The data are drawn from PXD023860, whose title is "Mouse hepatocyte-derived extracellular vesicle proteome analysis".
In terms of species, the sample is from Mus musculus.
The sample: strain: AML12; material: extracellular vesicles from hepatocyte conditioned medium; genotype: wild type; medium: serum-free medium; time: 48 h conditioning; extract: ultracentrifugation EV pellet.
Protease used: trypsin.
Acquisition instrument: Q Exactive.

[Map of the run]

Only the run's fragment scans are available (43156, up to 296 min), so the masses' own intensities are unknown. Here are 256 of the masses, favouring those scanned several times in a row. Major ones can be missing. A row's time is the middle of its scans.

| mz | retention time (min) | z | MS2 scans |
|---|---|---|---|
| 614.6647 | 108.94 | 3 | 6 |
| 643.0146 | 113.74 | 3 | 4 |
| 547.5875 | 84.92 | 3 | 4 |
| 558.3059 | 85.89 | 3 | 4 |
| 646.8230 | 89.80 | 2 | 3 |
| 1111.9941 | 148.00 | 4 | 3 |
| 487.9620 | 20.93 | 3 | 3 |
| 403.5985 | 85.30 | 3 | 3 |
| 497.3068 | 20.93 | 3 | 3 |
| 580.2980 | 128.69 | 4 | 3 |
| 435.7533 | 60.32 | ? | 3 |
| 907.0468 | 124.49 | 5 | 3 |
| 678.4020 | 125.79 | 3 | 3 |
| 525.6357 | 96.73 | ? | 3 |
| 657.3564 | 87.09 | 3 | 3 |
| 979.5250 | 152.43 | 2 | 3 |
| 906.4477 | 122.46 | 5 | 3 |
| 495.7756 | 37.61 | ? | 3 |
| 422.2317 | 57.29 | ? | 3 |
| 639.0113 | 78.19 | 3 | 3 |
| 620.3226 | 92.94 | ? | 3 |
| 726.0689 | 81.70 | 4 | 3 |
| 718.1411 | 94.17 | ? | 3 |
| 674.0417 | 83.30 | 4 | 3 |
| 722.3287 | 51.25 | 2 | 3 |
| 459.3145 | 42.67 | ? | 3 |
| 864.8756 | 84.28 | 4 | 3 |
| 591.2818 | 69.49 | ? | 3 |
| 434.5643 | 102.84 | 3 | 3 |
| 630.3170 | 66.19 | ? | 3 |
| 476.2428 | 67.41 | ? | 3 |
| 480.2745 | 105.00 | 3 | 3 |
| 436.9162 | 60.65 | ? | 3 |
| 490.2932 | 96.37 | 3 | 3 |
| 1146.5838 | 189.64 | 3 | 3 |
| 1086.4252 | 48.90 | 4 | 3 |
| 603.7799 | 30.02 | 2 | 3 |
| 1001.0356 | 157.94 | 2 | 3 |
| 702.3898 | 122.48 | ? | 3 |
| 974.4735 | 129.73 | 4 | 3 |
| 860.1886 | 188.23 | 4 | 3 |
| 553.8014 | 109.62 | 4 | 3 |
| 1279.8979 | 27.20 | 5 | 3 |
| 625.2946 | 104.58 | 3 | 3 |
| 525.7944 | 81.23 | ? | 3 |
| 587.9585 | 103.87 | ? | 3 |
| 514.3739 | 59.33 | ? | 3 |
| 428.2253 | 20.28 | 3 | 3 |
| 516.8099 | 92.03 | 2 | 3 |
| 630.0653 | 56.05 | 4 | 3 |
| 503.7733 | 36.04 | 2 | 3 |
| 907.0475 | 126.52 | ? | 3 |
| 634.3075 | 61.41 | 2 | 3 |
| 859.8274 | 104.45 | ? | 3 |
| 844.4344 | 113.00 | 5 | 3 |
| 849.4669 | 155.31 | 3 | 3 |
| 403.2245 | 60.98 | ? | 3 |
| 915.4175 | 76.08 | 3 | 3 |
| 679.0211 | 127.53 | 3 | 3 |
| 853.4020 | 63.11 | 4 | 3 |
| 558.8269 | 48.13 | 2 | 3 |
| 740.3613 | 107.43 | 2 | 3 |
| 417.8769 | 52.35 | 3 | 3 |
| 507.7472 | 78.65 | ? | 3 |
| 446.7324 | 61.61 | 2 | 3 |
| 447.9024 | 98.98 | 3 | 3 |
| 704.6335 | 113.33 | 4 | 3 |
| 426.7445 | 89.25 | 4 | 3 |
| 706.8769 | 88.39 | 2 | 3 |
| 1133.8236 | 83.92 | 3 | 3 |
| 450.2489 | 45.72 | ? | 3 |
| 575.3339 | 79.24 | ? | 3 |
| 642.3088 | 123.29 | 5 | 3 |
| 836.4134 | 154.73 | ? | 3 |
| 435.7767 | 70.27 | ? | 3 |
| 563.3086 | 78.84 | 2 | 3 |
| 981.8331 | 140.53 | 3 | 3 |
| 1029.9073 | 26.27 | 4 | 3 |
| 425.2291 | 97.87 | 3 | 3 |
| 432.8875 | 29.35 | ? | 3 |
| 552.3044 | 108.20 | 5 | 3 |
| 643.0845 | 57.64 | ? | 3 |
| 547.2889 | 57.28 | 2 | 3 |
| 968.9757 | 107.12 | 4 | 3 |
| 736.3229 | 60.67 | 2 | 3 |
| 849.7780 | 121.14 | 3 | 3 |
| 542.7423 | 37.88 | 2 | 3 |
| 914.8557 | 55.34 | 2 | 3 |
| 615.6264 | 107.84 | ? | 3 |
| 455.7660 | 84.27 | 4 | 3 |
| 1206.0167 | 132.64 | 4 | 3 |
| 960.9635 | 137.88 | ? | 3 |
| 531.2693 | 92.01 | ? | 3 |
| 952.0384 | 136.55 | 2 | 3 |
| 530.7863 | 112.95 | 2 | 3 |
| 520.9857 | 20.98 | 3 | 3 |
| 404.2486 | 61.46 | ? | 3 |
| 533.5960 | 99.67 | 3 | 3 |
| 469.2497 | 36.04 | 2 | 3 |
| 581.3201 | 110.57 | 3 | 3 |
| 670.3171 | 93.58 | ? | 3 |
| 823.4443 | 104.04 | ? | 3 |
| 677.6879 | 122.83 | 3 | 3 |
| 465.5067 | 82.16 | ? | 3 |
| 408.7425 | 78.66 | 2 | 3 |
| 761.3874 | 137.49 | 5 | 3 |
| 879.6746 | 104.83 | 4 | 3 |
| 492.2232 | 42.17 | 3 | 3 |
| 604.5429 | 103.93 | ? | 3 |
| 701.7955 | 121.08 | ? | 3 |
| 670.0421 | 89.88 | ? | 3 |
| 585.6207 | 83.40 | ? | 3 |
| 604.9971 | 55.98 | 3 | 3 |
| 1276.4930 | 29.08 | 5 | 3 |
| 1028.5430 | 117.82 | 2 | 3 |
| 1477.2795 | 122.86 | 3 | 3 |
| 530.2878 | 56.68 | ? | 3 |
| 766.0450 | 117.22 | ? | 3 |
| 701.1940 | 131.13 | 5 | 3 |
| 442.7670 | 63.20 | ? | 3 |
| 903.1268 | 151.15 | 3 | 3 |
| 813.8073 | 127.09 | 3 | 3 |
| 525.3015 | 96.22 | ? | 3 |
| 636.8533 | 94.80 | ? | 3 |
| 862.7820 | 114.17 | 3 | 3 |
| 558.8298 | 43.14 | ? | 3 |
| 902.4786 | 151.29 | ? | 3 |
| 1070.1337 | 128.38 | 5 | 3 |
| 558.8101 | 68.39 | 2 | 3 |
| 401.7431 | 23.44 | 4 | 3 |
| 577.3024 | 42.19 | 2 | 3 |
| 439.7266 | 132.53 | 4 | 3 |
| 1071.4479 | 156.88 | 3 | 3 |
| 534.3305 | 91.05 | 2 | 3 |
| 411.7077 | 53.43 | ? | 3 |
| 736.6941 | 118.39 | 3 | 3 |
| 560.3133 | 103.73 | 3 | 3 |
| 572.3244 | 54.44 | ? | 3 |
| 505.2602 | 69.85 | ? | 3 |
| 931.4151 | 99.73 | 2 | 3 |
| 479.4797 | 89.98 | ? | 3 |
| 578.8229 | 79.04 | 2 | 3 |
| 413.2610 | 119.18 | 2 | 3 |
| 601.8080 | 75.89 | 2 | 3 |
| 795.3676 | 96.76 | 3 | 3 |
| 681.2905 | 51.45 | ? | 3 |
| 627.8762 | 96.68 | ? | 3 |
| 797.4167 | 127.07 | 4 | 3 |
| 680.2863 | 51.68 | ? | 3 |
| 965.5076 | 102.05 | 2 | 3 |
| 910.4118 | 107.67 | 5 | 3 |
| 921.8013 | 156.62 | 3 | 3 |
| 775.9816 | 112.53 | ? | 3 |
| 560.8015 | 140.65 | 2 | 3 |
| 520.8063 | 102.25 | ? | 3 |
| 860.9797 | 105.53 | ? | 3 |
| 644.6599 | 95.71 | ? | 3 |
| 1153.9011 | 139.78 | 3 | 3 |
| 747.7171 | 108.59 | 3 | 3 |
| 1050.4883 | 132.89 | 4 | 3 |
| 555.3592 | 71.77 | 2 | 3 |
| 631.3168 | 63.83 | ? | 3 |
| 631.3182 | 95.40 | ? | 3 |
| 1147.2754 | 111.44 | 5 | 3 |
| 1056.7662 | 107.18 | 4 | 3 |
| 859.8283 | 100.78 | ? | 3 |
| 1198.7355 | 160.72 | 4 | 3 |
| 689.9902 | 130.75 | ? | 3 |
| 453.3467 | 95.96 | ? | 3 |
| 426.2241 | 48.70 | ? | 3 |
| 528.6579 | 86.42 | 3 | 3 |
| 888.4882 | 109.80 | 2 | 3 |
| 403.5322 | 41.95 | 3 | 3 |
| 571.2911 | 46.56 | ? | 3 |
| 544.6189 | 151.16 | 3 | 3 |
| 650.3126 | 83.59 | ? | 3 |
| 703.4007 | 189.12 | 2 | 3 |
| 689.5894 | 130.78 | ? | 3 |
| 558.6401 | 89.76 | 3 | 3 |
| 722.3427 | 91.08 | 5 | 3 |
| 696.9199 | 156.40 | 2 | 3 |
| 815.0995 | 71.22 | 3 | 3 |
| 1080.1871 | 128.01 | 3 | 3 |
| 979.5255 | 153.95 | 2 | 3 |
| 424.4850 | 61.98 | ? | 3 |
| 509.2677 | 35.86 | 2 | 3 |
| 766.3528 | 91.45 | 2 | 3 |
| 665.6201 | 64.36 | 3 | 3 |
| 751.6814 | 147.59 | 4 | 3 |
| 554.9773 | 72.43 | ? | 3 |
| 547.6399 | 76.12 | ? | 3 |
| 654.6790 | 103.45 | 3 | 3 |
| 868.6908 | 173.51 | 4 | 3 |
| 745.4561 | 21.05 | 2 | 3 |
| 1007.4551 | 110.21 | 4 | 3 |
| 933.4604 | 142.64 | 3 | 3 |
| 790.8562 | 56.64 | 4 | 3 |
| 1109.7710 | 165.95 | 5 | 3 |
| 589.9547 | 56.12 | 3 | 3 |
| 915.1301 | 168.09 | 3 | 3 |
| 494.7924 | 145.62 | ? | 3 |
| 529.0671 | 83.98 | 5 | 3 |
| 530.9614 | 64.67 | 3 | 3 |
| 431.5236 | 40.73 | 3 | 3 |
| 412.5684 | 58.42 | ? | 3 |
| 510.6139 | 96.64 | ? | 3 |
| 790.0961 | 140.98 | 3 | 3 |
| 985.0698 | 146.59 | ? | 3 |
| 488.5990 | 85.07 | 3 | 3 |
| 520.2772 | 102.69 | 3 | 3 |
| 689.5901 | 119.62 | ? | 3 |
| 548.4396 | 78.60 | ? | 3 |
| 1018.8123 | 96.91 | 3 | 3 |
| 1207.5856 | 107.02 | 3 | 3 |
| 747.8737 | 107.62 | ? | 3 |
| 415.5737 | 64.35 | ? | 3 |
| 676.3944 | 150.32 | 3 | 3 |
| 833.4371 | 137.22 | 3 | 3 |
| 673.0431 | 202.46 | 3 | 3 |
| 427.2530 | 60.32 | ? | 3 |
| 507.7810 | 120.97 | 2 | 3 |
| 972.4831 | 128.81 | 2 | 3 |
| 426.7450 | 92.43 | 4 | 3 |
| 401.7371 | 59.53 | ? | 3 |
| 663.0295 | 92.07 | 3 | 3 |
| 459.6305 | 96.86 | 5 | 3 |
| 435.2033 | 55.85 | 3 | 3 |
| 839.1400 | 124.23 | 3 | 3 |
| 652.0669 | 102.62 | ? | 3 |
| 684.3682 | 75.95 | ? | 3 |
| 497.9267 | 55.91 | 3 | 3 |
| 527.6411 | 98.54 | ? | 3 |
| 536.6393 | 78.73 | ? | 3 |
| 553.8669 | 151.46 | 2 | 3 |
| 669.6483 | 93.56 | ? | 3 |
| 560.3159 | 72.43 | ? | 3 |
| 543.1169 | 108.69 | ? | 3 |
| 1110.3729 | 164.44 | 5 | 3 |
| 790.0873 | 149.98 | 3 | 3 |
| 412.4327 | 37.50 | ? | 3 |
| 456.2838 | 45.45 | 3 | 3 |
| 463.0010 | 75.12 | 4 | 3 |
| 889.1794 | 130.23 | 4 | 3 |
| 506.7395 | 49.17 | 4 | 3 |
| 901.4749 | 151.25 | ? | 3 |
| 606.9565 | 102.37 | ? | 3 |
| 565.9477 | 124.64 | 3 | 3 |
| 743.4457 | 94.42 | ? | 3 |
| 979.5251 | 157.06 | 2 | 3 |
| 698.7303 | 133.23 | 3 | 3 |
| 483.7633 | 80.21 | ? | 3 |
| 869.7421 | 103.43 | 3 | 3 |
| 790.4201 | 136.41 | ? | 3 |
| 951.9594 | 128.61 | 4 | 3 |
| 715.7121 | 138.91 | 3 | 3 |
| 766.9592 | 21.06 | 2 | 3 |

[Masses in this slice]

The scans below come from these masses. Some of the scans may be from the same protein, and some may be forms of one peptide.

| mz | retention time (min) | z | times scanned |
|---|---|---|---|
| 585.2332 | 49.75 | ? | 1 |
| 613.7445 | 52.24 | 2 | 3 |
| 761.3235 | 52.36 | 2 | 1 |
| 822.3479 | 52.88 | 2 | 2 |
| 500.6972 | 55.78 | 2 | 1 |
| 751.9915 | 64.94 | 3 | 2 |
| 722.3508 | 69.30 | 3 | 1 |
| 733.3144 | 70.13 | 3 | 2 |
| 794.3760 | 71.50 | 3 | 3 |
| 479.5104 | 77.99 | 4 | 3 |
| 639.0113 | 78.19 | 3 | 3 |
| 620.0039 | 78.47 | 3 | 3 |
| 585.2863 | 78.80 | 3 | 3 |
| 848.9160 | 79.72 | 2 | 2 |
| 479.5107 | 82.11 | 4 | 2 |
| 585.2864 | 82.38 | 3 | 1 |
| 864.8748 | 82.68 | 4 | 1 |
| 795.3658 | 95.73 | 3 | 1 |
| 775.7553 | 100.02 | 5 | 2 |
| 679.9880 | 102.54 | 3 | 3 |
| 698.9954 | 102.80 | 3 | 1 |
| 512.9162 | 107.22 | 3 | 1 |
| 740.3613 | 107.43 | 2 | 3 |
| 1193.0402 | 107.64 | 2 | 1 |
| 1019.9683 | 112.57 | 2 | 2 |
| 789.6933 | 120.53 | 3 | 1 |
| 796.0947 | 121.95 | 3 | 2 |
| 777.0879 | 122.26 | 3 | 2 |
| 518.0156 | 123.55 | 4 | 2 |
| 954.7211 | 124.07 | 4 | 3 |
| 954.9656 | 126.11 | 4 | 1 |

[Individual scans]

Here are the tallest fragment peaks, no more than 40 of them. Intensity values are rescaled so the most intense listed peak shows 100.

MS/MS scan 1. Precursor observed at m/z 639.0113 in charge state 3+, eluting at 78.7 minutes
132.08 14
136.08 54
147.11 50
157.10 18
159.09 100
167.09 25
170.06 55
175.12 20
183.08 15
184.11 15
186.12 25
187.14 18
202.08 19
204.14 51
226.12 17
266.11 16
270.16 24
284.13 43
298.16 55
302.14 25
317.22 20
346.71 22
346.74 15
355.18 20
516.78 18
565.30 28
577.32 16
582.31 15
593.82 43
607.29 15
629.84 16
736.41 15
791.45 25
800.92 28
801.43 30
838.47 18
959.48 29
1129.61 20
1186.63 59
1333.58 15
Sequence: WKEATIPGH[+57.0215]LNSYTIK
Posterior probability: 0.20
Could also be: WKEATIPGHLNSYTIK[+57.0215] (0.15)
Too few site-determining ions to place the modification firmly.
Protein: Fibronectin (Fn1, P11276), if the peptide is right
Peaks accounted for under the best match: 136.08: immonium Y, 147.11: y1, 159.09: immonium W, 284.13: internal EAT-H2O, 298.16: b2-NH3, 302.14: internal EAT, 516.78: y8^2, 593.82: y10^2, 736.41: y13^2, 800.92: y14^2, 838.47: y7, 1186.63: y10

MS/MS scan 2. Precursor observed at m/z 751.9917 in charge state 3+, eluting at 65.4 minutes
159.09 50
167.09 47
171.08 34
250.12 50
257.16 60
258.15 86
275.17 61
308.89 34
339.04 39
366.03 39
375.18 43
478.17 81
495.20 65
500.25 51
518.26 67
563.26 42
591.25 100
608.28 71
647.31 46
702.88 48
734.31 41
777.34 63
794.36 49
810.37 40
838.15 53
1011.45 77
Sequence: [+57.0215]-QDGHLWC[+57.0215]STTSNYEQDQK
Posterior probability: 0.30
Could also be: QDGH[+57.0215]LWC[+57.0215]STTSNYEQDQK (0.05)
Too few site-determining ions to place the modification firmly.
Protein: Fibronectin (Fn1, P11276), if the peptide is right
Peaks accounted for under the best match: 159.09: immonium W, 257.16: y2-H2O, 258.15: y2-NH3, 275.17: y2, 478.17: b4-NH3, 495.20: b4, 500.25: y4-H2O, 518.26: y4, 591.25: b5-NH3, 608.28: b5, 647.31: y5, 777.34: b6-NH3, 794.36: b6, 810.37: y6, 1011.45: y8

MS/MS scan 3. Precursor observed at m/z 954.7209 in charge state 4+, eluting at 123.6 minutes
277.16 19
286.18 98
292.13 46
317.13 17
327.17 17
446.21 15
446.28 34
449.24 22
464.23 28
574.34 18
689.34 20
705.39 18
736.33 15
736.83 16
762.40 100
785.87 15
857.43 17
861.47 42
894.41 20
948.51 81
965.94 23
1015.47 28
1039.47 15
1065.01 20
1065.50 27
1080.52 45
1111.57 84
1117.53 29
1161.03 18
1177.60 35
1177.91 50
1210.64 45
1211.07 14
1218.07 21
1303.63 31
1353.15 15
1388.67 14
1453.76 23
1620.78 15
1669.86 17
Sequence: TAIYQPQTHPQPAPYGHC[+57.0215]VTDSGVVYSVGMQWLK
Posterior probability: 0.90
Protein: Fibronectin (Fn1, P11276)
Peaks accounted for: 277.16: internal IY, 286.18: b3, 292.13: internal YQ, 317.13: internal GMQ, 327.17: internal PQT, 446.28: y3, 449.24: b4, 464.23: internal PQTH, 574.34: y4, 689.34: y18^3, 705.39: y5, 762.40: y6, 861.47: y7, 948.51: y8, 1065.01: b19-H2O^2, 1065.50: b19-NH3^2, 1080.52: y29^3, 1111.57: y9, 1210.64: y10, 1303.63: b24^2, 1353.15: b25^2, 1388.67: y25^2, 1453.76: y13

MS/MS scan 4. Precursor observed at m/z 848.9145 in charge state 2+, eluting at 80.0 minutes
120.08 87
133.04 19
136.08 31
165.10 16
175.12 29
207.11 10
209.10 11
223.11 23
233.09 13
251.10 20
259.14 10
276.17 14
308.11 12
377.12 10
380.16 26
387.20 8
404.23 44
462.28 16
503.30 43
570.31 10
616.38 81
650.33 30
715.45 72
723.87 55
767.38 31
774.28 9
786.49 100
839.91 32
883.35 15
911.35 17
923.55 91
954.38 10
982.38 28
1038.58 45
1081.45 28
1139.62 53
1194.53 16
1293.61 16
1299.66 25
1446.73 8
Sequence: YSFC[+57.0215]TDHAVLVQTR
Posterior probability: 0.99
Protein: Fibronectin (Fn1, P11276)
Peaks accounted for: 120.08: immonium F, 133.04: immonium C(cam), 136.08: immonium Y, 175.12: y1, 209.10: internal HA, 223.11: a2, 233.09: b2-H2O, 251.10: b2, 259.14: y2-NH3, 276.17: y2, 308.11: internal FC[+57.0215], 377.12: internal C[+57.0215]TD, 380.16: b3-H2O, 387.20: y3-NH3, 404.23: y3, 462.28: y8^2, 503.30: y4, 570.31: y10^2, 616.38: y5, 650.33: y11^2, 715.45: y6, 723.87: y12^2, 767.38: y13^2, 774.28: b6, 786.49: y7, 839.91: precursor-H2O^2, 883.35: a7, 911.35: b7, 923.55: y8, 954.38: a8, 982.38: b8, 1038.58: y9, 1081.45: b9, 1139.62: y10, 1194.53: b10, 1293.61: b11, 1299.66: y11, 1446.73: y12

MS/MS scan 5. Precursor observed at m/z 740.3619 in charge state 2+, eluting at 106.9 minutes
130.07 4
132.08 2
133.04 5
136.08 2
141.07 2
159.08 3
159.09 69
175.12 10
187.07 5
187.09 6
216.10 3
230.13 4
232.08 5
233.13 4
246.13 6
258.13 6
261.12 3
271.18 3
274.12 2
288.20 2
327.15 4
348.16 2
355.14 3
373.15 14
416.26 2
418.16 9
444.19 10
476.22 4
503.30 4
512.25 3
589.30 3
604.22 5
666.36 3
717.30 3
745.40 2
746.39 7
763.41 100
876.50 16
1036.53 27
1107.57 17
Sequence: GEWAC[+57.0215]IPYSQLR
Posterior probability: 0.99
Protein: Fibronectin (Fn1, P11276)
Peaks accounted for: 133.04: immonium C(cam), 136.08: immonium Y, 159.08: a2, 159.09: immonium W, 175.12: y1, 187.07: b2, 216.10: internal SQ, 230.13: internal WA-CO, 232.08: internal AC[+57.0215], 233.13: internal PY-CO, 246.13: internal C[+57.0215]I-CO, 258.13: internal WA, 261.12: internal PY, 271.18: y2-NH3, 274.12: internal C[+57.0215]I, 288.20: y2, 348.16: internal PYS, 355.14: b3-H2O, 373.15: b3, 416.26: y3, 418.16: internal WAC[+57.0215], 444.19: b4, 476.22: internal PYSQ, 503.30: y4, 589.30: internal PYSQL, 604.22: b5, 666.36: y5, 717.30: b6, 745.40: y6-H2O, 746.39: y6-NH3, 763.41: y6, 876.50: y7, 1036.53: y8, 1107.57: y9

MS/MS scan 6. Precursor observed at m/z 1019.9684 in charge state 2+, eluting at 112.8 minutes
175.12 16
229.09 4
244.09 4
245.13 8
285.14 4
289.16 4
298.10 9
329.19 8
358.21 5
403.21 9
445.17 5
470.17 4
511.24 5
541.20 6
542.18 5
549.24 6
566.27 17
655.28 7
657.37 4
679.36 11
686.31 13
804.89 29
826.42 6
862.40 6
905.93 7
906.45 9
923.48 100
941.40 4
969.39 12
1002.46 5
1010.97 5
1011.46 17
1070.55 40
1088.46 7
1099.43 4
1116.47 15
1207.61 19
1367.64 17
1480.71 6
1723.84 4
Sequence: GGNSN[+0.9840]GALC[+57.0215]HFPFLYNNR
Posterior probability: 0.99
Protein: Fibronectin (Fn1, P11276)
Peaks accounted for: 175.12: y1, 229.09: b3, 244.09: internal N[+0.9840]GA, 245.13: internal FP, 285.14: internal HF, 289.16: y2, 298.10: internal C[+57.0215]H, 358.21: internal PFL, 403.21: y3, 445.17: internal C[+57.0215]HF, 470.17: b6-H2O, 541.20: b7-H2O, 542.18: b7-NH3, 549.24: y4-NH3, 566.27: y4, 679.36: y5, 804.89: y13^2, 826.42: y6, 862.40: y14^2, 905.93: y15^2, 906.45: y7-NH3, 923.48: y7, 941.40: a10, 969.39: b10, 1010.97: precursor-H2O^2, 1011.46: precursor-NH3^2, 1070.55: y8, 1088.46: a11, 1099.43: b11-NH3, 1116.47: b11, 1207.61: y9, 1367.64: y10, 1480.71: y11

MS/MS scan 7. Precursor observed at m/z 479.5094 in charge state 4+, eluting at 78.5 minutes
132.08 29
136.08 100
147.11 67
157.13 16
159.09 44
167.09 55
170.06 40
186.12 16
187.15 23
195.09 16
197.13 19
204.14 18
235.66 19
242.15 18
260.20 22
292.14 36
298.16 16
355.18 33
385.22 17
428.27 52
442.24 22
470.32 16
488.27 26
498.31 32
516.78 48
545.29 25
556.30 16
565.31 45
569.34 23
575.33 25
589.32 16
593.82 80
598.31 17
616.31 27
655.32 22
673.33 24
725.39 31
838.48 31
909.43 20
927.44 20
Sequence: WK[+57.0215]EATIPGHLNSYTIK
Posterior probability: 0.30
Could also be: WKEATIPGH[+57.0215]LNSYTIK (0.15); [+57.0215]-WKEATIPGHLNSYTIK (0.15); WKE[+57.0215]ATIPGHLNSYTIK (0.10)
Too few site-determining ions to place the modification firmly.
Protein: Fibronectin (Fn1, P11276), if the peptide is right
Peaks accounted for under the best match: 136.08: immonium Y, 147.11: y1, 159.09: immonium W, 167.09: internal GH-CO, 195.09: internal GH, 260.20: y2, 292.14: internal PGH, 355.18: b2-NH3, 442.24: b7^2, 488.27: y8^2, 516.78: y9^2, 556.30: y10-H2O^2, 565.31: y10^2, 655.32: b5-H2O, 673.33: b5, 725.39: y6, 838.48: y7

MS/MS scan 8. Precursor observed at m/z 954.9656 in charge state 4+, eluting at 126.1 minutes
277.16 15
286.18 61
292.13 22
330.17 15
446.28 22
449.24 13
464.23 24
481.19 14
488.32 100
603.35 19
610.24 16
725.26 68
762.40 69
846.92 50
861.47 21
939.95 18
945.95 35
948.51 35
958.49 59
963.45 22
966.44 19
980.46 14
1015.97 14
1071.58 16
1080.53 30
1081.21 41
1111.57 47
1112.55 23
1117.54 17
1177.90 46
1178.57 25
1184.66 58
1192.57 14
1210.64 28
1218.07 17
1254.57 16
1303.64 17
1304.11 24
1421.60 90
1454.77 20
Sequence: TAIYQ[+0.9840]PQTHPQPAPYGHC[+57.0215]VTDSGVVYSVGMQWLK
Posterior probability: 0.25
Could also be: TAIYQPQ[+0.9840]THPQPAPYGHC[+57.0215]VTDSGVVYSVGMQWLK (0.20); TAIYQPQTHPQ[+0.9840]PAPYGHC[+57.0215]VTDSGVVYSVGMQWLK (0.15)
Too few site-determining ions to place the modification firmly.
Protein: Fibronectin (Fn1, P11276), if the peptide is right
Peaks accounted for under the best match: 286.18: b3, 446.28: y3, 464.23: internal PQTH, 762.40: y6, 861.47: y7, 948.51: y8, 1015.97: b18-H2O^2, 1080.53: y29^3, 1111.57: y9, 1177.90: y31^3, 1210.64: y10, 1254.57: b23^2, 1304.11: b24^2

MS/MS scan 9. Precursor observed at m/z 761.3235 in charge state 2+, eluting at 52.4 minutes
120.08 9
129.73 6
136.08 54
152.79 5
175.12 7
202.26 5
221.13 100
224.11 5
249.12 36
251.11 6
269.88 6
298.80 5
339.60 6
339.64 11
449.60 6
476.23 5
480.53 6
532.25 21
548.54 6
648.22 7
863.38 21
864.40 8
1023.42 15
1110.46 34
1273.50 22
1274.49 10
Sequence: TFYSC[+57.0215]TTEGRQDG
Posterior probability: 0.90
Protein: Fibronectin (Fn1, P11276)
Peaks accounted for: 120.08: immonium F, 136.08: immonium Y, 221.13: a2, 249.12: b2, 251.11: internal YS, 532.25: y5, 863.38: y8, 1023.42: y9, 1110.46: y10, 1273.50: y11

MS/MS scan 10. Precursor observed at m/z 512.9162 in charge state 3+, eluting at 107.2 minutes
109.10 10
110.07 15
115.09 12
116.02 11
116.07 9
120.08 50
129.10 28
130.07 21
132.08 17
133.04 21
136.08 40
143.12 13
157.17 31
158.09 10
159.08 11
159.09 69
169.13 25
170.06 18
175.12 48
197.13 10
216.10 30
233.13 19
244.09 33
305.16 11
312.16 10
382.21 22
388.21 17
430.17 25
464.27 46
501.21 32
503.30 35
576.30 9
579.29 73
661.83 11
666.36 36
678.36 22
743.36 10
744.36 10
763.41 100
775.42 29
Compared with scan 5, this peptide measures about 57.02 Da heavier. Recurring here: that scan's y1, y4, y5 and y6. Shifted by that mass: that scan's b2 to 244.09, b3 to 430.17, b4 to 501.21.
Sequence: [+57.0215]-GEWAC[+57.0215]IPYSQLR
Posterior probability: 0.70
Protein: Fibronectin (Fn1, P11276), if the peptide is right
Peaks accounted for: 133.04: immonium C(cam), 136.08: immonium Y, 158.09: y1-NH3, 159.09: immonium W, 175.12: y1, 216.10: a2, 244.09: b2, 382.21: y6^2, 430.17: b3, 501.21: b4, 503.30: y4, 666.36: y5, 763.41: y6

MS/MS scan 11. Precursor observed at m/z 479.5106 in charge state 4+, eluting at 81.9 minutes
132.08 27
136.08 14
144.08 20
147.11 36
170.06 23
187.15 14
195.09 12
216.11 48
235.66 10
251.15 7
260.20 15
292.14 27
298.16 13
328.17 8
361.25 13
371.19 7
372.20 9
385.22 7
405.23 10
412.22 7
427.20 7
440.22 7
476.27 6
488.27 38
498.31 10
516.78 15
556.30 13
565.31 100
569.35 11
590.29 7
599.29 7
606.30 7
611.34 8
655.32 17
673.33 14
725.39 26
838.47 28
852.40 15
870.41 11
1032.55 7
Sequence: [+57.0215]-WKEATIPGHLNSYTIK
Posterior probability: 0.35
Could also be: WK[+57.0215]EATIPGHLNSYTIK (0.30); WKE[+57.0215]ATIPGHLNSYTIK (0.05)
Too few site-determining ions to place the modification firmly.
Protein: Fibronectin (Fn1, P11276), if the peptide is right
Peaks accounted for under the best match: 136.08: immonium Y, 147.11: y1, 195.09: internal GH, 216.11: a1, 251.15: internal HL, 260.20: y2, 292.14: internal PGH, 328.17: b5-H2O^2, 361.25: y3, 372.20: b2, 488.27: y8^2, 516.78: y9^2, 556.30: y10-H2O^2, 565.31: y10^2, 606.30: internal PGHLNS, 611.34: y5, 655.32: b5-H2O, 673.33: b5, 725.39: y6, 838.47: y7, 1032.55: y9

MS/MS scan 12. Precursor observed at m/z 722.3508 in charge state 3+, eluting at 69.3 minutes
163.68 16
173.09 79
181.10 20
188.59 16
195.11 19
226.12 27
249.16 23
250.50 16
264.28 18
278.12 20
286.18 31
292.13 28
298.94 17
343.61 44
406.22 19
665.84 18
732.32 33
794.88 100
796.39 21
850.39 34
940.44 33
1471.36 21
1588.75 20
Sequence: TAIYQPQTHPQPAPYGHC[+57.0215]V
Posterior probability: 0.90
Protein: Fibronectin (Fn1, P11276)
Peaks accounted for: 173.09: b2, 226.12: internal QP, 278.12: y2, 286.18: b3, 292.13: internal YQ, 732.32: y6, 794.88: y14^2, 850.39: y15-NH3^2, 940.44: y16^2, 1588.75: y14

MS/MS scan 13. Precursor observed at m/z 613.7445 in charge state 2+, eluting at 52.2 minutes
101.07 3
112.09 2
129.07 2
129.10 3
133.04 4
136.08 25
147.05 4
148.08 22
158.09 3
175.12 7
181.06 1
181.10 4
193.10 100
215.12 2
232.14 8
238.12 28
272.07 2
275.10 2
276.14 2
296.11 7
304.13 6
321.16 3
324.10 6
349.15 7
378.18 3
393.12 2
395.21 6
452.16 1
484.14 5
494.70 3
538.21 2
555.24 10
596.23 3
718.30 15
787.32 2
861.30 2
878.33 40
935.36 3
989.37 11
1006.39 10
Sequence: [+57.0215]-YQC[+57.0215]YC[+57.0215]YGR
Posterior probability: 0.90
Protein: Fibronectin (Fn1, P11276)
Peaks accounted for: 101.07: immonium Q, 112.09: immonium R-NH3, 133.04: immonium C(cam), 136.08: immonium Y, 158.09: y1-NH3, 175.12: y1, 193.10: a1, 215.12: y2-NH3, 232.14: y2, 296.11: internal C[+57.0215]Y-CO, 321.16: a2, 324.10: internal C[+57.0215]Y, 349.15: b2, 378.18: y3-NH3, 395.21: y3, 452.16: internal QC[+57.0215]Y, 484.14: internal C[+57.0215]YC[+57.0215], 538.21: y4-NH3, 555.24: y4, 718.30: y5, 861.30: y6-NH3, 878.33: y6, 989.37: y7-NH3, 1006.39: y7

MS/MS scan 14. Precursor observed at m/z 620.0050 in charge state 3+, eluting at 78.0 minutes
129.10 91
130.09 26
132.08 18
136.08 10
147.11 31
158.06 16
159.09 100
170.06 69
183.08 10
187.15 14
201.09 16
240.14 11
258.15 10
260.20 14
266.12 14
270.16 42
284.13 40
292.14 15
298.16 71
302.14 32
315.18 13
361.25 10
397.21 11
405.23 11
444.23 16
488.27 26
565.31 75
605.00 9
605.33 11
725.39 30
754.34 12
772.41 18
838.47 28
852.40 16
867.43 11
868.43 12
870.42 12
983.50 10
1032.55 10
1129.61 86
Sequence: WKEATIPGHLNSYTIK
Posterior probability: 0.99
Protein: Fibronectin (Fn1, P11276)
Peaks accounted for: 129.10: y1-H2O, 130.09: y1-NH3, 136.08: immonium Y, 147.11: y1, 159.09: immonium W, 183.08: internal EA-H2O, 201.09: internal EA, 240.14: internal KE-H2O, 258.15: internal KE, 260.20: y2, 284.13: internal EAT-H2O, 292.14: internal PGH, 298.16: b2-NH3, 302.14: internal EAT, 315.18: b2, 361.25: y3, 405.23: internal IPGH, 444.23: b3, 488.27: y8^2, 565.31: y10^2, 725.39: y6, 772.41: y14^2, 838.47: y7, 1032.55: y9, 1129.61: y10

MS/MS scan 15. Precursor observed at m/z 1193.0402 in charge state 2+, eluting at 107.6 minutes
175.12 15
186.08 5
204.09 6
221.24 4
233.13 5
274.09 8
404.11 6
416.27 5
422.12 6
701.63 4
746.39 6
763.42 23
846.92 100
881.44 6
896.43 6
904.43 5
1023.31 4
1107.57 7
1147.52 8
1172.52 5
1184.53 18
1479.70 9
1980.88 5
Relative to scan 5, the neutral mass is about 905.36 Da heavier. Shared peaks include scan 5's y1, y3, y6 and y9.
Sequence: C[+57.0215]TC[+57.0215]VGN[+0.9840]GRGEWAC[+57.0215]IPYSQLR
Posterior probability: 0.90
Protein: Fibronectin (Fn1, P11276)
Peaks accounted for: 175.12: y1, 404.11: b3-H2O, 416.27: y3, 422.12: b3, 746.39: y6-NH3, 763.42: y6, 846.92: y14^2, 904.43: y15^2, 1107.57: y9, 1184.53: precursor-NH3^2, 1479.70: y12

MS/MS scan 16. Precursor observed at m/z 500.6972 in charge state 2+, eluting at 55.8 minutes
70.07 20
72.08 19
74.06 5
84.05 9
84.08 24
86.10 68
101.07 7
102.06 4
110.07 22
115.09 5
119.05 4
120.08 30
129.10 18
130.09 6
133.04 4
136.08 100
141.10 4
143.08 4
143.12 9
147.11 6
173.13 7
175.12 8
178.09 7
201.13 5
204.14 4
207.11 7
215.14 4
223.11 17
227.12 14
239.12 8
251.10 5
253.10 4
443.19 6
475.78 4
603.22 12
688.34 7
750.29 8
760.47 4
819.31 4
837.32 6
Compared with scan 4, the neutral mass is about 696.43 Da lighter. The peaks in common include scan 4's b2. Shifted by that mass: that scan's y8 to 227.12 (y2 here), y10 to 443.19 (y4 here), y11 to 603.22 (y5 here), y12 to 750.29 (y6 here).
Sequence: YSFC[+57.0215]TDHA
Posterior probability: 0.90
Protein: Fibronectin (Fn1, P11276)
Peaks accounted for: 74.06: immonium T, 110.07: immonium H, 120.08: immonium F, 133.04: immonium C(cam), 136.08: immonium Y, 223.11: a2, 227.12: y2, 251.10: b2, 253.10: internal DH, 443.19: y4, 603.22: y5, 750.29: y6, 819.31: y7-H2O, 837.32: y7

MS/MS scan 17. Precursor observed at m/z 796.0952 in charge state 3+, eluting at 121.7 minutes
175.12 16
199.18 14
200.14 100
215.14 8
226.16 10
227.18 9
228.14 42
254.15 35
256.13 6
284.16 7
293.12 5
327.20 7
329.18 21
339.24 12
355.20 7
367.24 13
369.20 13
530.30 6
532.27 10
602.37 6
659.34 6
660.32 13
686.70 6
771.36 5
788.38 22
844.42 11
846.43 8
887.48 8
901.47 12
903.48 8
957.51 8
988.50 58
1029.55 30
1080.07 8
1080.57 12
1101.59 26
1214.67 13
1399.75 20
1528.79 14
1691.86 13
Sequence: no confident match

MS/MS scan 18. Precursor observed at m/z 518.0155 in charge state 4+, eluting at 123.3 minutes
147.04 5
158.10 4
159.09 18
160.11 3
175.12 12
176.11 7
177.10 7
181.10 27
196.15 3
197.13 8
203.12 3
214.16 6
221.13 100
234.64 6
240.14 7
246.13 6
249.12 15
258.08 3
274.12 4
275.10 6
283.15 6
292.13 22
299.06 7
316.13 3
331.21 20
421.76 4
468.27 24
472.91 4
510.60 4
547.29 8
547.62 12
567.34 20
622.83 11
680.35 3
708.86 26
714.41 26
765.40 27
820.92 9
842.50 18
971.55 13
Sequence: TFYQIGDSWEKFVHGVR
Posterior probability: 0.99
Protein: Fibronectin (Fn1, P11276)
Peaks accounted for: 158.10: y1-NH3, 159.09: immonium W, 175.12: y1, 221.13: a2, 234.64: y4^2, 246.13: internal SW-CO, 249.12: b2, 274.12: internal SW, 292.13: internal YQ, 316.13: internal WE, 331.21: y3, 421.76: y7^2, 468.27: y4, 472.91: y12^3, 510.60: y13^3, 567.34: y5, 622.83: y10^2, 680.35: y11^2, 708.86: y12^2, 714.41: y6, 765.40: y13^2, 820.92: y14-NH3^2, 842.50: y7, 971.55: y8

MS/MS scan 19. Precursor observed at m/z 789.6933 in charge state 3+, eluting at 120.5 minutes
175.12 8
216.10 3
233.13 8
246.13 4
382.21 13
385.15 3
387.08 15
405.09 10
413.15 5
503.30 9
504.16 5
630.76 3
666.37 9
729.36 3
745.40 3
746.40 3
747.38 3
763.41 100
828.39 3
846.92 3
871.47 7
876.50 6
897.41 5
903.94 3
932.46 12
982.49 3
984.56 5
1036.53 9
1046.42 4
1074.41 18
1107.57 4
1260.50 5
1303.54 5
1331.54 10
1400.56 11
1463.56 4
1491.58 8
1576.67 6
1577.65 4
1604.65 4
Relative to scan 15, this peptide measures about 18.01 Da lighter. Recurring here: scan 15's y1, y6, y9 and y14^2.
Sequence: C[+39.9949]TC[+57.0215]VGNGRGEWAC[+57.0215]IPYSQLR
Posterior probability: 0.75
Protein: Fibronectin (Fn1, P11276), if the peptide is right
Peaks accounted for: 175.12: y1, 216.10: internal SQ, 382.21: y6^2, 387.08: b3-H2O, 405.09: b3, 503.30: y4, 504.16: b4, 630.76: b11^2, 666.37: y5, 745.40: y6-H2O, 746.40: y6-NH3, 763.41: y6, 846.92: y14^2, 876.50: y7, 903.94: y15^2, 932.46: y16^2, 1036.53: y8, 1046.42: a10, 1074.41: b10, 1107.57: y9, 1260.50: b11, 1303.54: a12, 1331.54: b12, 1491.58: b13, 1604.65: b14

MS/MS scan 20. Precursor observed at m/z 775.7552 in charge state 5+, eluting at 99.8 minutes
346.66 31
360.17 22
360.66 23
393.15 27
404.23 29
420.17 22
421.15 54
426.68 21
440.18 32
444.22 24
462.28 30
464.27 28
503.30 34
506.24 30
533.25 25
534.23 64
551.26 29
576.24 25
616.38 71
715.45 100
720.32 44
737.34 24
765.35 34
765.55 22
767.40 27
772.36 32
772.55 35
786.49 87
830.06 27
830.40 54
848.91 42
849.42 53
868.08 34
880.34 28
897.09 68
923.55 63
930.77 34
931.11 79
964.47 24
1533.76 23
Against scan 4, this peptide measures about 2177.93 Da heavier. Shared peaks include scan 4's y3, y4, y5, y6, y7, y8 and y8^2.
Sequence: QDGHLWC[+57.0215]STTSNYEQDQKYSFC[+57.0215]TDHAVLVQTR
Posterior probability: 0.90
Protein: Fibronectin (Fn1, P11276)
Peaks accounted for: 360.17: b6-H2O^2, 360.66: b6-NH3^2, 404.23: y3, 420.17: b4-H2O, 421.15: b4-NH3, 440.18: b7-H2O^2, 462.28: y8^2, 503.30: y4, 533.25: b5-H2O, 534.23: b5-NH3, 551.26: b5, 616.38: y5, 715.45: y6, 720.32: b6-NH3, 737.34: b6, 786.49: y7, 830.06: y20^3, 830.40: y20^3+i, 848.91: y14^2, 849.42: y14^2+i, 868.08: y21^3, 880.34: b7-NH3, 897.09: y22^3, 923.55: y8, 930.77: y23^3, 931.11: y23^3+i, 964.47: y24^3, 1533.76: y13

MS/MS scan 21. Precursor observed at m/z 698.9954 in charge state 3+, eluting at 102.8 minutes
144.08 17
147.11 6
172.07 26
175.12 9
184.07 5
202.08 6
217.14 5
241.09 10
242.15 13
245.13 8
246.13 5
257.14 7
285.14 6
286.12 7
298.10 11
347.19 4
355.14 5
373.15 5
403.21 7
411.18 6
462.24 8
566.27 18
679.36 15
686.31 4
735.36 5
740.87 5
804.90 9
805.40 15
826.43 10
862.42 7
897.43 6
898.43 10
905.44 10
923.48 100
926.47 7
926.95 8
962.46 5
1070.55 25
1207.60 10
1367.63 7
Against scan 6, this peptide measures about 56.04 Da heavier. Recurring here: that scan's y4, y5, y6, y7, y8, y9, y10 and y13^2.
Sequence: [+57.0215]-GGNSNGALC[+57.0215]HFPFLYNNR
Posterior probability: 0.70
Protein: Fibronectin (Fn1, P11276), if the peptide is right
Peaks accounted for: 144.08: a2, 172.07: b2, 175.12: y1, 184.07: internal NS-H2O, 202.08: internal NS, 217.14: internal FP-CO, 242.15: internal GAL, 245.13: internal FP, 257.14: internal HF-CO, 285.14: internal HF, 286.12: b3, 298.10: internal C[+57.0215]H, 355.14: b4-H2O, 373.15: b4, 403.21: y3, 411.18: internal LC[+57.0215]H, 462.24: y7^2, 566.27: y4, 679.36: y5, 740.87: y11^2, 804.90: y13^2, 805.40: y13^2+i, 826.43: y6, 905.44: y15^2, 923.48: y7, 962.46: y16^2, 1070.55: y8, 1207.60: y9, 1367.63: y10

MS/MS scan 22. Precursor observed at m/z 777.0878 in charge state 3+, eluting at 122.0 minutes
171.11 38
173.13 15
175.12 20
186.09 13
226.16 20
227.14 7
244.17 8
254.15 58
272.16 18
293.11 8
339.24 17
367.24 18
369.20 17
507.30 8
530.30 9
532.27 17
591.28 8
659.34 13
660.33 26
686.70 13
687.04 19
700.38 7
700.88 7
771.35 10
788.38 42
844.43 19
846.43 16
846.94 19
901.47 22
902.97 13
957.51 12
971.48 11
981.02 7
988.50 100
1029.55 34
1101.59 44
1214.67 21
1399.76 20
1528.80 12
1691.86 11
Sequence: GLTPGVIYEGQLISIQQYGHR
Posterior probability: 0.99
Protein: Fibronectin (Fn1, P11276)
Peaks accounted for: 171.11: b2, 175.12: y1, 186.09: internal GQ, 244.17: a3, 254.15: b3-H2O, 272.16: b3, 293.11: internal YE, 367.24: internal PGVI, 369.20: y3, 507.30: b6-H2O, 530.30: internal PGVIY, 532.27: y4, 659.34: internal PGVIYE, 660.33: y5, 686.70: y18^3, 687.04: y18^3+i, 700.38: y12^2, 700.88: y12^2+i, 771.35: y6-NH3, 788.38: y6, 846.43: y14^2, 846.94: y14^2+i, 901.47: y7, 902.97: y15^2, 971.48: y8-NH3, 981.02: y17^2, 988.50: y8, 1029.55: y18^2, 1101.59: y9, 1214.67: y10, 1399.76: y12, 1528.80: y13, 1691.86: y14

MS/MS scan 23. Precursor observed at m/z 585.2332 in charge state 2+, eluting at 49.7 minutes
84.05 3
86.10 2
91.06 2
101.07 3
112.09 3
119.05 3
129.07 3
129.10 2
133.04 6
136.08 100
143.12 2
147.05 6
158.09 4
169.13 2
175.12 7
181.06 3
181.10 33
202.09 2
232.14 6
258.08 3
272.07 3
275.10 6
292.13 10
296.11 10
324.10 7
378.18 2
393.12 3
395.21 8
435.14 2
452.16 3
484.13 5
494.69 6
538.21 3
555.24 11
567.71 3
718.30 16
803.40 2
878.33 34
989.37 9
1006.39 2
Against scan 13, the neutral mass is about 57.02 Da lighter. Shared peaks include scan 13's y1, y2, y3, y4, y5, y6 and y7. Moved by the same mass: scan 13's b2 to 292.13.
Sequence: YQC[+57.0215]YC[+57.0215]YGR
Posterior probability: 0.99
Protein: Fibronectin (Fn1, P11276)
Peaks accounted for: 84.05: immonium Q-NH3, 101.07: immonium Q, 112.09: immonium R-NH3, 133.04: immonium C(cam), 136.08: immonium Y, 158.09: y1-NH3, 175.12: y1, 232.14: y2, 275.10: b2-NH3, 292.13: b2, 296.11: internal C[+57.0215]Y-CO, 324.10: internal C[+57.0215]Y, 378.18: y3-NH3, 395.21: y3, 435.14: b3-NH3, 452.16: b3, 484.13: internal C[+57.0215]YC[+57.0215], 538.21: y4-NH3, 555.24: y4, 718.30: y5, 878.33: y6, 989.37: y7-NH3, 1006.39: y7

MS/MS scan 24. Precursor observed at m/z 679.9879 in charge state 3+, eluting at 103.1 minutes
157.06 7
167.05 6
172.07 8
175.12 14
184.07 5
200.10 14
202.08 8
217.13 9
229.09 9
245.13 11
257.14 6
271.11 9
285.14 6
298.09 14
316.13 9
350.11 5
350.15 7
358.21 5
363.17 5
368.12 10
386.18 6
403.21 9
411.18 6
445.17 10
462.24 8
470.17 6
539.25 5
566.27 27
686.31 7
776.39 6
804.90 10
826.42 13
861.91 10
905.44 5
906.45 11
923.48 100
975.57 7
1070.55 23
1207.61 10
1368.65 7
Compared with scan 6, the neutral mass is about 0.98 Da lighter. Recurring here: that scan's y1, y3, y4, y6, y7, y8, y9 and y13^2. Shifted by that mass, divided by the ion's charge: that scan's y14^2 to 861.91, y15^2 to 905.44.
Sequence: GGNSNGALC[+57.0215]HFPFLYNNR
Posterior probability: 0.99
Protein: Fibronectin (Fn1, P11276)
Peaks accounted for: 172.07: internal GN, 175.12: y1, 184.07: internal NS-H2O, 202.08: internal NS, 217.13: internal FP-CO, 229.09: b3, 245.13: internal FP, 257.14: internal HF-CO, 285.14: internal HF, 316.13: b4, 358.21: internal PFL, 386.18: y3-NH3, 403.21: y3, 411.18: internal LC[+57.0215]H, 445.17: internal C[+57.0215]HF, 462.24: y7^2, 470.17: b6-NH3, 566.27: y4, 776.39: y12^2, 804.90: y13^2, 826.42: y6, 861.91: y14^2, 905.44: y15^2, 906.45: y7-NH3, 923.48: y7, 1070.55: y8, 1207.61: y9

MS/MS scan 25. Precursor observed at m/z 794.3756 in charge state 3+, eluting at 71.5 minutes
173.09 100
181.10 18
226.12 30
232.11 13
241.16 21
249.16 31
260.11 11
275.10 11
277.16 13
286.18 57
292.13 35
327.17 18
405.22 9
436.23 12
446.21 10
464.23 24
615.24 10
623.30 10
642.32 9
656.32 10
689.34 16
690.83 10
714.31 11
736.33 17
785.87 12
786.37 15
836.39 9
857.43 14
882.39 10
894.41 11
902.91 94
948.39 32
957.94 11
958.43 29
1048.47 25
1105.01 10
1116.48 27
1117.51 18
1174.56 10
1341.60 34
Compared with scan 12, this peptide measures about 216.07 Da heavier. Recurring here: scan 12's b2 and b3. Moved by the same mass, divided by the ion's charge: that scan's y6 to 948.39 (y8 here), y14^2 to 902.91 (y16^2 here), y16^2 to 1048.47 (y18^2 here).
Sequence: TAIYQPQTHPQPAPYGHC[+57.0215]VTD
Posterior probability: 0.90
Protein: Fibronectin (Fn1, P11276)
Peaks accounted for: 173.09: b2, 226.12: internal QP, 232.11: internal C[+57.0215]V-CO, 249.16: internal IY-CO, 260.11: internal C[+57.0215]V, 277.16: internal IY, 286.18: b3, 292.13: internal YQ, 327.17: internal PQT, 405.22: internal IYQ, 464.23: internal PQTH, 615.24: internal PYGHC[+57.0215], 623.30: internal PAPYGH, 689.34: internal PQTHPQ, 714.31: internal PYGHC[+57.0215]V, 902.91: y16^2, 948.39: y8, 957.94: y17-H2O^2, 958.43: y17-NH3^2, 1048.47: y18^2, 1105.01: y19^2, 1116.48: y10, 1341.60: y12

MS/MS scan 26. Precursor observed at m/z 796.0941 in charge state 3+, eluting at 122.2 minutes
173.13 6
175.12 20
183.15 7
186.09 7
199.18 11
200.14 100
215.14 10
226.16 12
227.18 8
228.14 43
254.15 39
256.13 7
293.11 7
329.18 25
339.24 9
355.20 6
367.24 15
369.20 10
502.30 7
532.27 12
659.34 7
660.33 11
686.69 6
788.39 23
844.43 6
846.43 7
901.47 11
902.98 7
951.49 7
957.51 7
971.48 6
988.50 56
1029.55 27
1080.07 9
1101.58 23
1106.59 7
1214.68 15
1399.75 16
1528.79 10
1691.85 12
Compared with scan 22, the neutral mass is about 57.02 Da heavier. Recurring here: scan 22's y9, y10, y12, y13, y14, y14^2, y15^2 and y18^2. Moved by the same mass: that scan's b2 to 228.14, b3 to 329.18.
Sequence: [+57.0215]-GLTPGVIYEGQLISIQQYGHR
Posterior probability: 0.70
Protein: Fibronectin (Fn1, P11276), if the peptide is right
Peaks accounted for: 175.12: y1, 186.09: internal GQ, 199.18: internal LI-CO, 200.14: a2, 215.14: internal LT, 227.18: internal LI, 228.14: b2, 254.15: internal PGV, 256.13: internal TPG, 293.11: internal YE, 329.18: b3, 355.20: internal TPGV, 367.24: internal PGVI, 369.20: y3, 532.27: y4, 660.33: y5, 788.39: y6, 846.43: y14^2, 901.47: y7, 902.98: y15^2, 971.48: y8-NH3, 988.50: y8, 1029.55: y18^2, 1080.07: y19^2, 1101.58: y9, 1106.59: b20^2, 1214.68: y10, 1399.75: y12, 1528.79: y13, 1691.85: y14

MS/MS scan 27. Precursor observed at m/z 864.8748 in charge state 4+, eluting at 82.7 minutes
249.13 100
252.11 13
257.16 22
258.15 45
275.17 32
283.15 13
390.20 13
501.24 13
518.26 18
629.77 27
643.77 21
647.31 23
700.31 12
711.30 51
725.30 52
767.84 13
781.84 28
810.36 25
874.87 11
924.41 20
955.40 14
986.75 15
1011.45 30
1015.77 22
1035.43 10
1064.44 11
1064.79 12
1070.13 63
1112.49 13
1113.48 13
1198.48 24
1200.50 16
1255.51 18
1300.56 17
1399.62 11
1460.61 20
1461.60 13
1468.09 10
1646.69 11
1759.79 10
Sequence: TFYSC[+57.0215]TTEGRQDGH[+57.0215]LWC[+57.0215]STTSNYEQDQK
Posterior probability: 0.50
Could also be: TFYSC[+57.0215]TTE[+57.0215]GRQDGHLWC[+57.0215]STTSNYEQDQK (0.15); TFYSC[+57.0215]TTEGRQD[+57.0215]GHLWC[+57.0215]STTSNYEQDQK (0.10)
Too few site-determining ions to place the modification firmly.
Protein: Fibronectin (Fn1, P11276), if the peptide is right
Peaks accounted for under the best match: 249.13: b2, 252.11: internal GH[+57.0215], 257.16: y2-H2O, 258.15: y2-NH3, 275.17: y2, 390.20: y3, 501.24: y4-NH3, 518.26: y4, 647.31: y5, 810.36: y6, 924.41: y7, 986.75: y24^3, 1011.45: y8, 1015.77: y25^3, 1070.13: y26^3, 1112.49: y9, 1113.48: b18-H2O^2, 1300.56: y11, 1399.62: y23^2, 1460.61: y12, 1461.60: b24-NH3^2, 1646.69: y13, 1759.79: y14

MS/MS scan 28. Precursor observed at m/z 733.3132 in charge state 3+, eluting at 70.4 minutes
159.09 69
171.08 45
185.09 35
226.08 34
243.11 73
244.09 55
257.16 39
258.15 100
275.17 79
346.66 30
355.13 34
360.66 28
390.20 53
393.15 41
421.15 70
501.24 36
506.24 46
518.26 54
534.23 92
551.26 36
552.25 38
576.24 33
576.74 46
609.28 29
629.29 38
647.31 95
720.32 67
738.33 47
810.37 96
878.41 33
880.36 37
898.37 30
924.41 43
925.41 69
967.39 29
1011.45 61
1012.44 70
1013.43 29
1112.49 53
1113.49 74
Sequence: Q[+0.9840]DGHLWC[+57.0215]STTSNYEQDQK
Posterior probability: 0.95
Protein: Fibronectin (Fn1, P11276)
Peaks accounted for: 159.09: immonium W, 244.09: internal QD, 257.16: y2-H2O, 258.15: y2-NH3, 275.17: y2, 360.66: b6-H2O^2, 390.20: y3, 421.15: b4-H2O, 501.24: y4-NH3, 518.26: y4, 534.23: b5-H2O, 552.25: b5, 629.29: y5-H2O, 647.31: y5, 720.32: b6-H2O, 738.33: b6, 810.37: y6, 880.36: b7-H2O, 898.37: b7, 924.41: y7, 967.39: b8-H2O, 1011.45: y8, 1112.49: y9, 1113.49: y9+i

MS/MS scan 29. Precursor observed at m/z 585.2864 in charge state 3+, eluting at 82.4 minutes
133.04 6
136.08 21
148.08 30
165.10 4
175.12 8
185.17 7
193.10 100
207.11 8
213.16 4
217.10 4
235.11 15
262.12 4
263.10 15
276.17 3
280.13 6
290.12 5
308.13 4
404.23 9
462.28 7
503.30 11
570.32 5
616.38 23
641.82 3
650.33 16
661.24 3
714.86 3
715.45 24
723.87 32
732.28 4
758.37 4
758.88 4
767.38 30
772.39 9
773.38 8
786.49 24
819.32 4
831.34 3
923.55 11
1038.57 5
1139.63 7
Compared with scan 4, the neutral mass is about 57.02 Da heavier. Recurring here: that scan's y8, y8^2, y9, y10, y10^2, y11^2, y12^2 and y13^2. Moved by the same mass: scan 4's b2 to 308.13.
Sequence: [+57.0215]-YSFC[+57.0215]TDHAVLVQTR
Posterior probability: 0.85
Protein: Fibronectin (Fn1, P11276)
Peaks accounted for: 133.04: immonium C(cam), 136.08: immonium Y, 175.12: y1, 185.17: internal VL-CO, 193.10: a1, 207.11: internal SF-CO, 213.16: internal VL, 217.10: internal SF-H2O, 235.11: internal SF, 276.17: y2, 280.13: a2, 290.12: b2-H2O, 308.13: b2, 404.23: y3, 462.28: y8^2, 503.30: y4, 570.32: y10^2, 616.38: y5, 641.82: y11-NH3^2, 650.33: y11^2, 714.86: y12-H2O^2, 715.45: y6, 723.87: y12^2, 758.37: y13-H2O^2, 758.88: y13-H2O^2+i, 767.38: y13^2, 786.49: y7, 923.55: y8, 1038.57: y9, 1139.63: y10

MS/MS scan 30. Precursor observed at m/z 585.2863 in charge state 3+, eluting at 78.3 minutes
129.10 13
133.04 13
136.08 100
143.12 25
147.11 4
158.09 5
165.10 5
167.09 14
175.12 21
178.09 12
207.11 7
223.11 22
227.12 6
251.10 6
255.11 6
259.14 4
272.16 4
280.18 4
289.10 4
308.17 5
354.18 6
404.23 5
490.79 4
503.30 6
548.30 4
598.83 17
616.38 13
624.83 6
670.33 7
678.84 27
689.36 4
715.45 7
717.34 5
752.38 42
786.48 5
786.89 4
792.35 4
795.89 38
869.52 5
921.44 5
Same precursor as scan 29, but 4 min earlier. A modification may sit on another residue here, which would move the fragments between the two sites. The peaks in common include scan 29's y1, y3, y4, y5, y6 and y7.
Sequence: YSFC[+57.0215]TDH[+57.0215]AVLVQTR
Posterior probability: 0.90
Protein: Fibronectin (Fn1, P11276)
Peaks accounted for: 133.04: immonium C(cam), 136.08: immonium Y, 158.09: y1-NH3, 175.12: y1, 223.11: a2, 251.10: b2, 259.14: y2-NH3, 404.23: y3, 490.79: y8^2, 503.30: y4, 548.30: y9^2, 598.83: y10^2, 616.38: y5, 670.33: y11-NH3^2, 678.84: y11^2, 715.45: y6, 752.38: y12^2, 786.48: y7, 786.89: y13-H2O^2, 795.89: y13^2

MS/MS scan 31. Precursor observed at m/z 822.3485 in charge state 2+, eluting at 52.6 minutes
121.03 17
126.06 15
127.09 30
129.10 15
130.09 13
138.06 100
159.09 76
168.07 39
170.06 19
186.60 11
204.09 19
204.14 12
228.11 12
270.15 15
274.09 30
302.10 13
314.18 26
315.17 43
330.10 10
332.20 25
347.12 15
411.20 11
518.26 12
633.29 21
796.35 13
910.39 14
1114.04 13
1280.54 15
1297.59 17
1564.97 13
Sequence: none found

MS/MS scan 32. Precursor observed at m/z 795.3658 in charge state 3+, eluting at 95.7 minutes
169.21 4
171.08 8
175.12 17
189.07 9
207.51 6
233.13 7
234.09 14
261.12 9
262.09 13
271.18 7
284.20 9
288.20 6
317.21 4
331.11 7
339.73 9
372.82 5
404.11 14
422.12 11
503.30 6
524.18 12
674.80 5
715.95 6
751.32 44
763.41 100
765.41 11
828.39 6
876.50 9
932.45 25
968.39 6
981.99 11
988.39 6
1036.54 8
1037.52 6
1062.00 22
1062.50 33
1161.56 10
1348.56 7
Relative to scan 15, this peptide measures about 0.99 Da lighter. Shared peaks include scan 15's b3, y1 and y6.
Sequence: C[+57.0215]TC[+57.0215]VGNGRGEWAC[+57.0215]IPYSQLR
Posterior probability: 0.90
Protein: Fibronectin (Fn1, P11276)
Peaks accounted for: 175.12: y1, 233.13: internal PY-CO, 234.09: a2, 261.12: internal PY, 262.09: b2, 271.18: y2-NH3, 288.20: y2, 404.11: b3-H2O, 422.12: b3, 503.30: y4, 674.80: b12^2, 763.41: y6, 876.50: y7, 932.45: y16^2, 981.99: y17^2, 1036.54: y8, 1062.00: y18^2, 1062.50: y18^2+i, 1348.56: b12

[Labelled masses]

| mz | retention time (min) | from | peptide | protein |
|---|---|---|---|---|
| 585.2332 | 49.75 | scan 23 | YQC[+57.0215]YC[+57.0215]YGR | Fn1 |
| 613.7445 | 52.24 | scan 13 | [+57.0215]-YQC[+57.0215]YC[+57.0215]YGR | Fn1 |
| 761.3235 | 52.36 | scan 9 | TFYSC[+57.0215]TTEGRQDG | Fn1 |
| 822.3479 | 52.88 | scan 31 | no label | - |
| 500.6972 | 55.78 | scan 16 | YSFC[+57.0215]TDHA | Fn1 |
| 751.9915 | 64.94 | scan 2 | [+57.0215]-QDGHLWC[+57.0215]STTSNYEQDQK (only a guess) | Fn1, if the peptide is right |
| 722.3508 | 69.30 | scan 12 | TAIYQPQTHPQPAPYGHC[+57.0215]V | Fn1 |
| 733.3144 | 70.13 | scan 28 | Q[+0.9840]DGHLWC[+57.0215]STTSNYEQDQK | Fn1 |
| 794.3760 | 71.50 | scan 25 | TAIYQPQTHPQPAPYGHC[+57.0215]VTD | Fn1 |
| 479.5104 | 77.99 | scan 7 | WK[+57.0215]EATIPGHLNSYTIK (only a guess) | Fn1, if the peptide is right |
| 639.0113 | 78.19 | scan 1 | WKEATIPGH[+57.0215]LNSYTIK (only a guess) | Fn1, if the peptide is right |
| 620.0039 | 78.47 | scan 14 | WKEATIPGHLNSYTIK | Fn1 |
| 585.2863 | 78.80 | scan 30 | YSFC[+57.0215]TDH[+57.0215]AVLVQTR | Fn1 |
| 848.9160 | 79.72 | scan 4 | YSFC[+57.0215]TDHAVLVQTR | Fn1 |
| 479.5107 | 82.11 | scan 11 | [+57.0215]-WKEATIPGHLNSYTIK (only a guess) | Fn1, if the peptide is right |
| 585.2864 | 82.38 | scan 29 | [+57.0215]-YSFC[+57.0215]TDHAVLVQTR | Fn1 |
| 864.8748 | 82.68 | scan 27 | TFYSC[+57.0215]TTEGRQDGH[+57.0215]LWC[+57.0215]STTSNYEQDQK (only a guess) | Fn1, if the peptide is right |
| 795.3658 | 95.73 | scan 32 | C[+57.0215]TC[+57.0215]VGNGRGEWAC[+57.0215]IPYSQLR | Fn1 |
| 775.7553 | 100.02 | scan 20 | QDGHLWC[+57.0215]STTSNYEQDQKYSFC[+57.0215]TDHAVLVQTR | Fn1 |
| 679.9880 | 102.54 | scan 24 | GGNSNGALC[+57.0215]HFPFLYNNR | Fn1 |
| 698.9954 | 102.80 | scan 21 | [+57.0215]-GGNSNGALC[+57.0215]HFPFLYNNR (uncertain) | Fn1, if the peptide is right |
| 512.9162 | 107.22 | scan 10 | [+57.0215]-GEWAC[+57.0215]IPYSQLR (uncertain) | Fn1, if the peptide is right |
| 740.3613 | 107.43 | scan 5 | GEWAC[+57.0215]IPYSQLR | Fn1 |
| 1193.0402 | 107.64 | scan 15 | C[+57.0215]TC[+57.0215]VGN[+0.9840]GRGEWAC[+57.0215]IPYSQLR | Fn1 |
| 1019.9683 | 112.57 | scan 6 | GGNSN[+0.9840]GALC[+57.0215]HFPFLYNNR | Fn1 |
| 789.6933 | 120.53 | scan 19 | C[+39.9949]TC[+57.0215]VGNGRGEWAC[+57.0215]IPYSQLR (uncertain) | Fn1, if the peptide is right |
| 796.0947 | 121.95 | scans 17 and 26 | [+57.0215]-GLTPGVIYEGQLISIQQYGHR (uncertain) | Fn1, if the peptide is right |
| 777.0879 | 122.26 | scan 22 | GLTPGVIYEGQLISIQQYGHR | Fn1 |
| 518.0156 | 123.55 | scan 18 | TFYQIGDSWEKFVHGVR | Fn1 |
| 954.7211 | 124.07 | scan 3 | TAIYQPQTHPQPAPYGHC[+57.0215]VTDSGVVYSVGMQWLK | Fn1 |
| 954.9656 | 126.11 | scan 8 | TAIYQ[+0.9840]PQTHPQPAPYGHC[+57.0215]VTDSGVVYSVGMQWLK (only a guess) | Fn1, if the peptide is right |

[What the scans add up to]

- Scans 3, 4, 5, 6, 9, 12, 13, 14, 15, 16, 18, 20, 22, 23, 24, 25, 28, 29, 30 and 32: 15 peptides of Fibronectin (Fn1, P11276). These scans cover residues 291-324, 370-429, 496-515, 568-592 and 654-690 of its 2477 residues. Scans 1, 2, 7, 8, 10, 11, 19, 21, 26 and 27 may belong here too.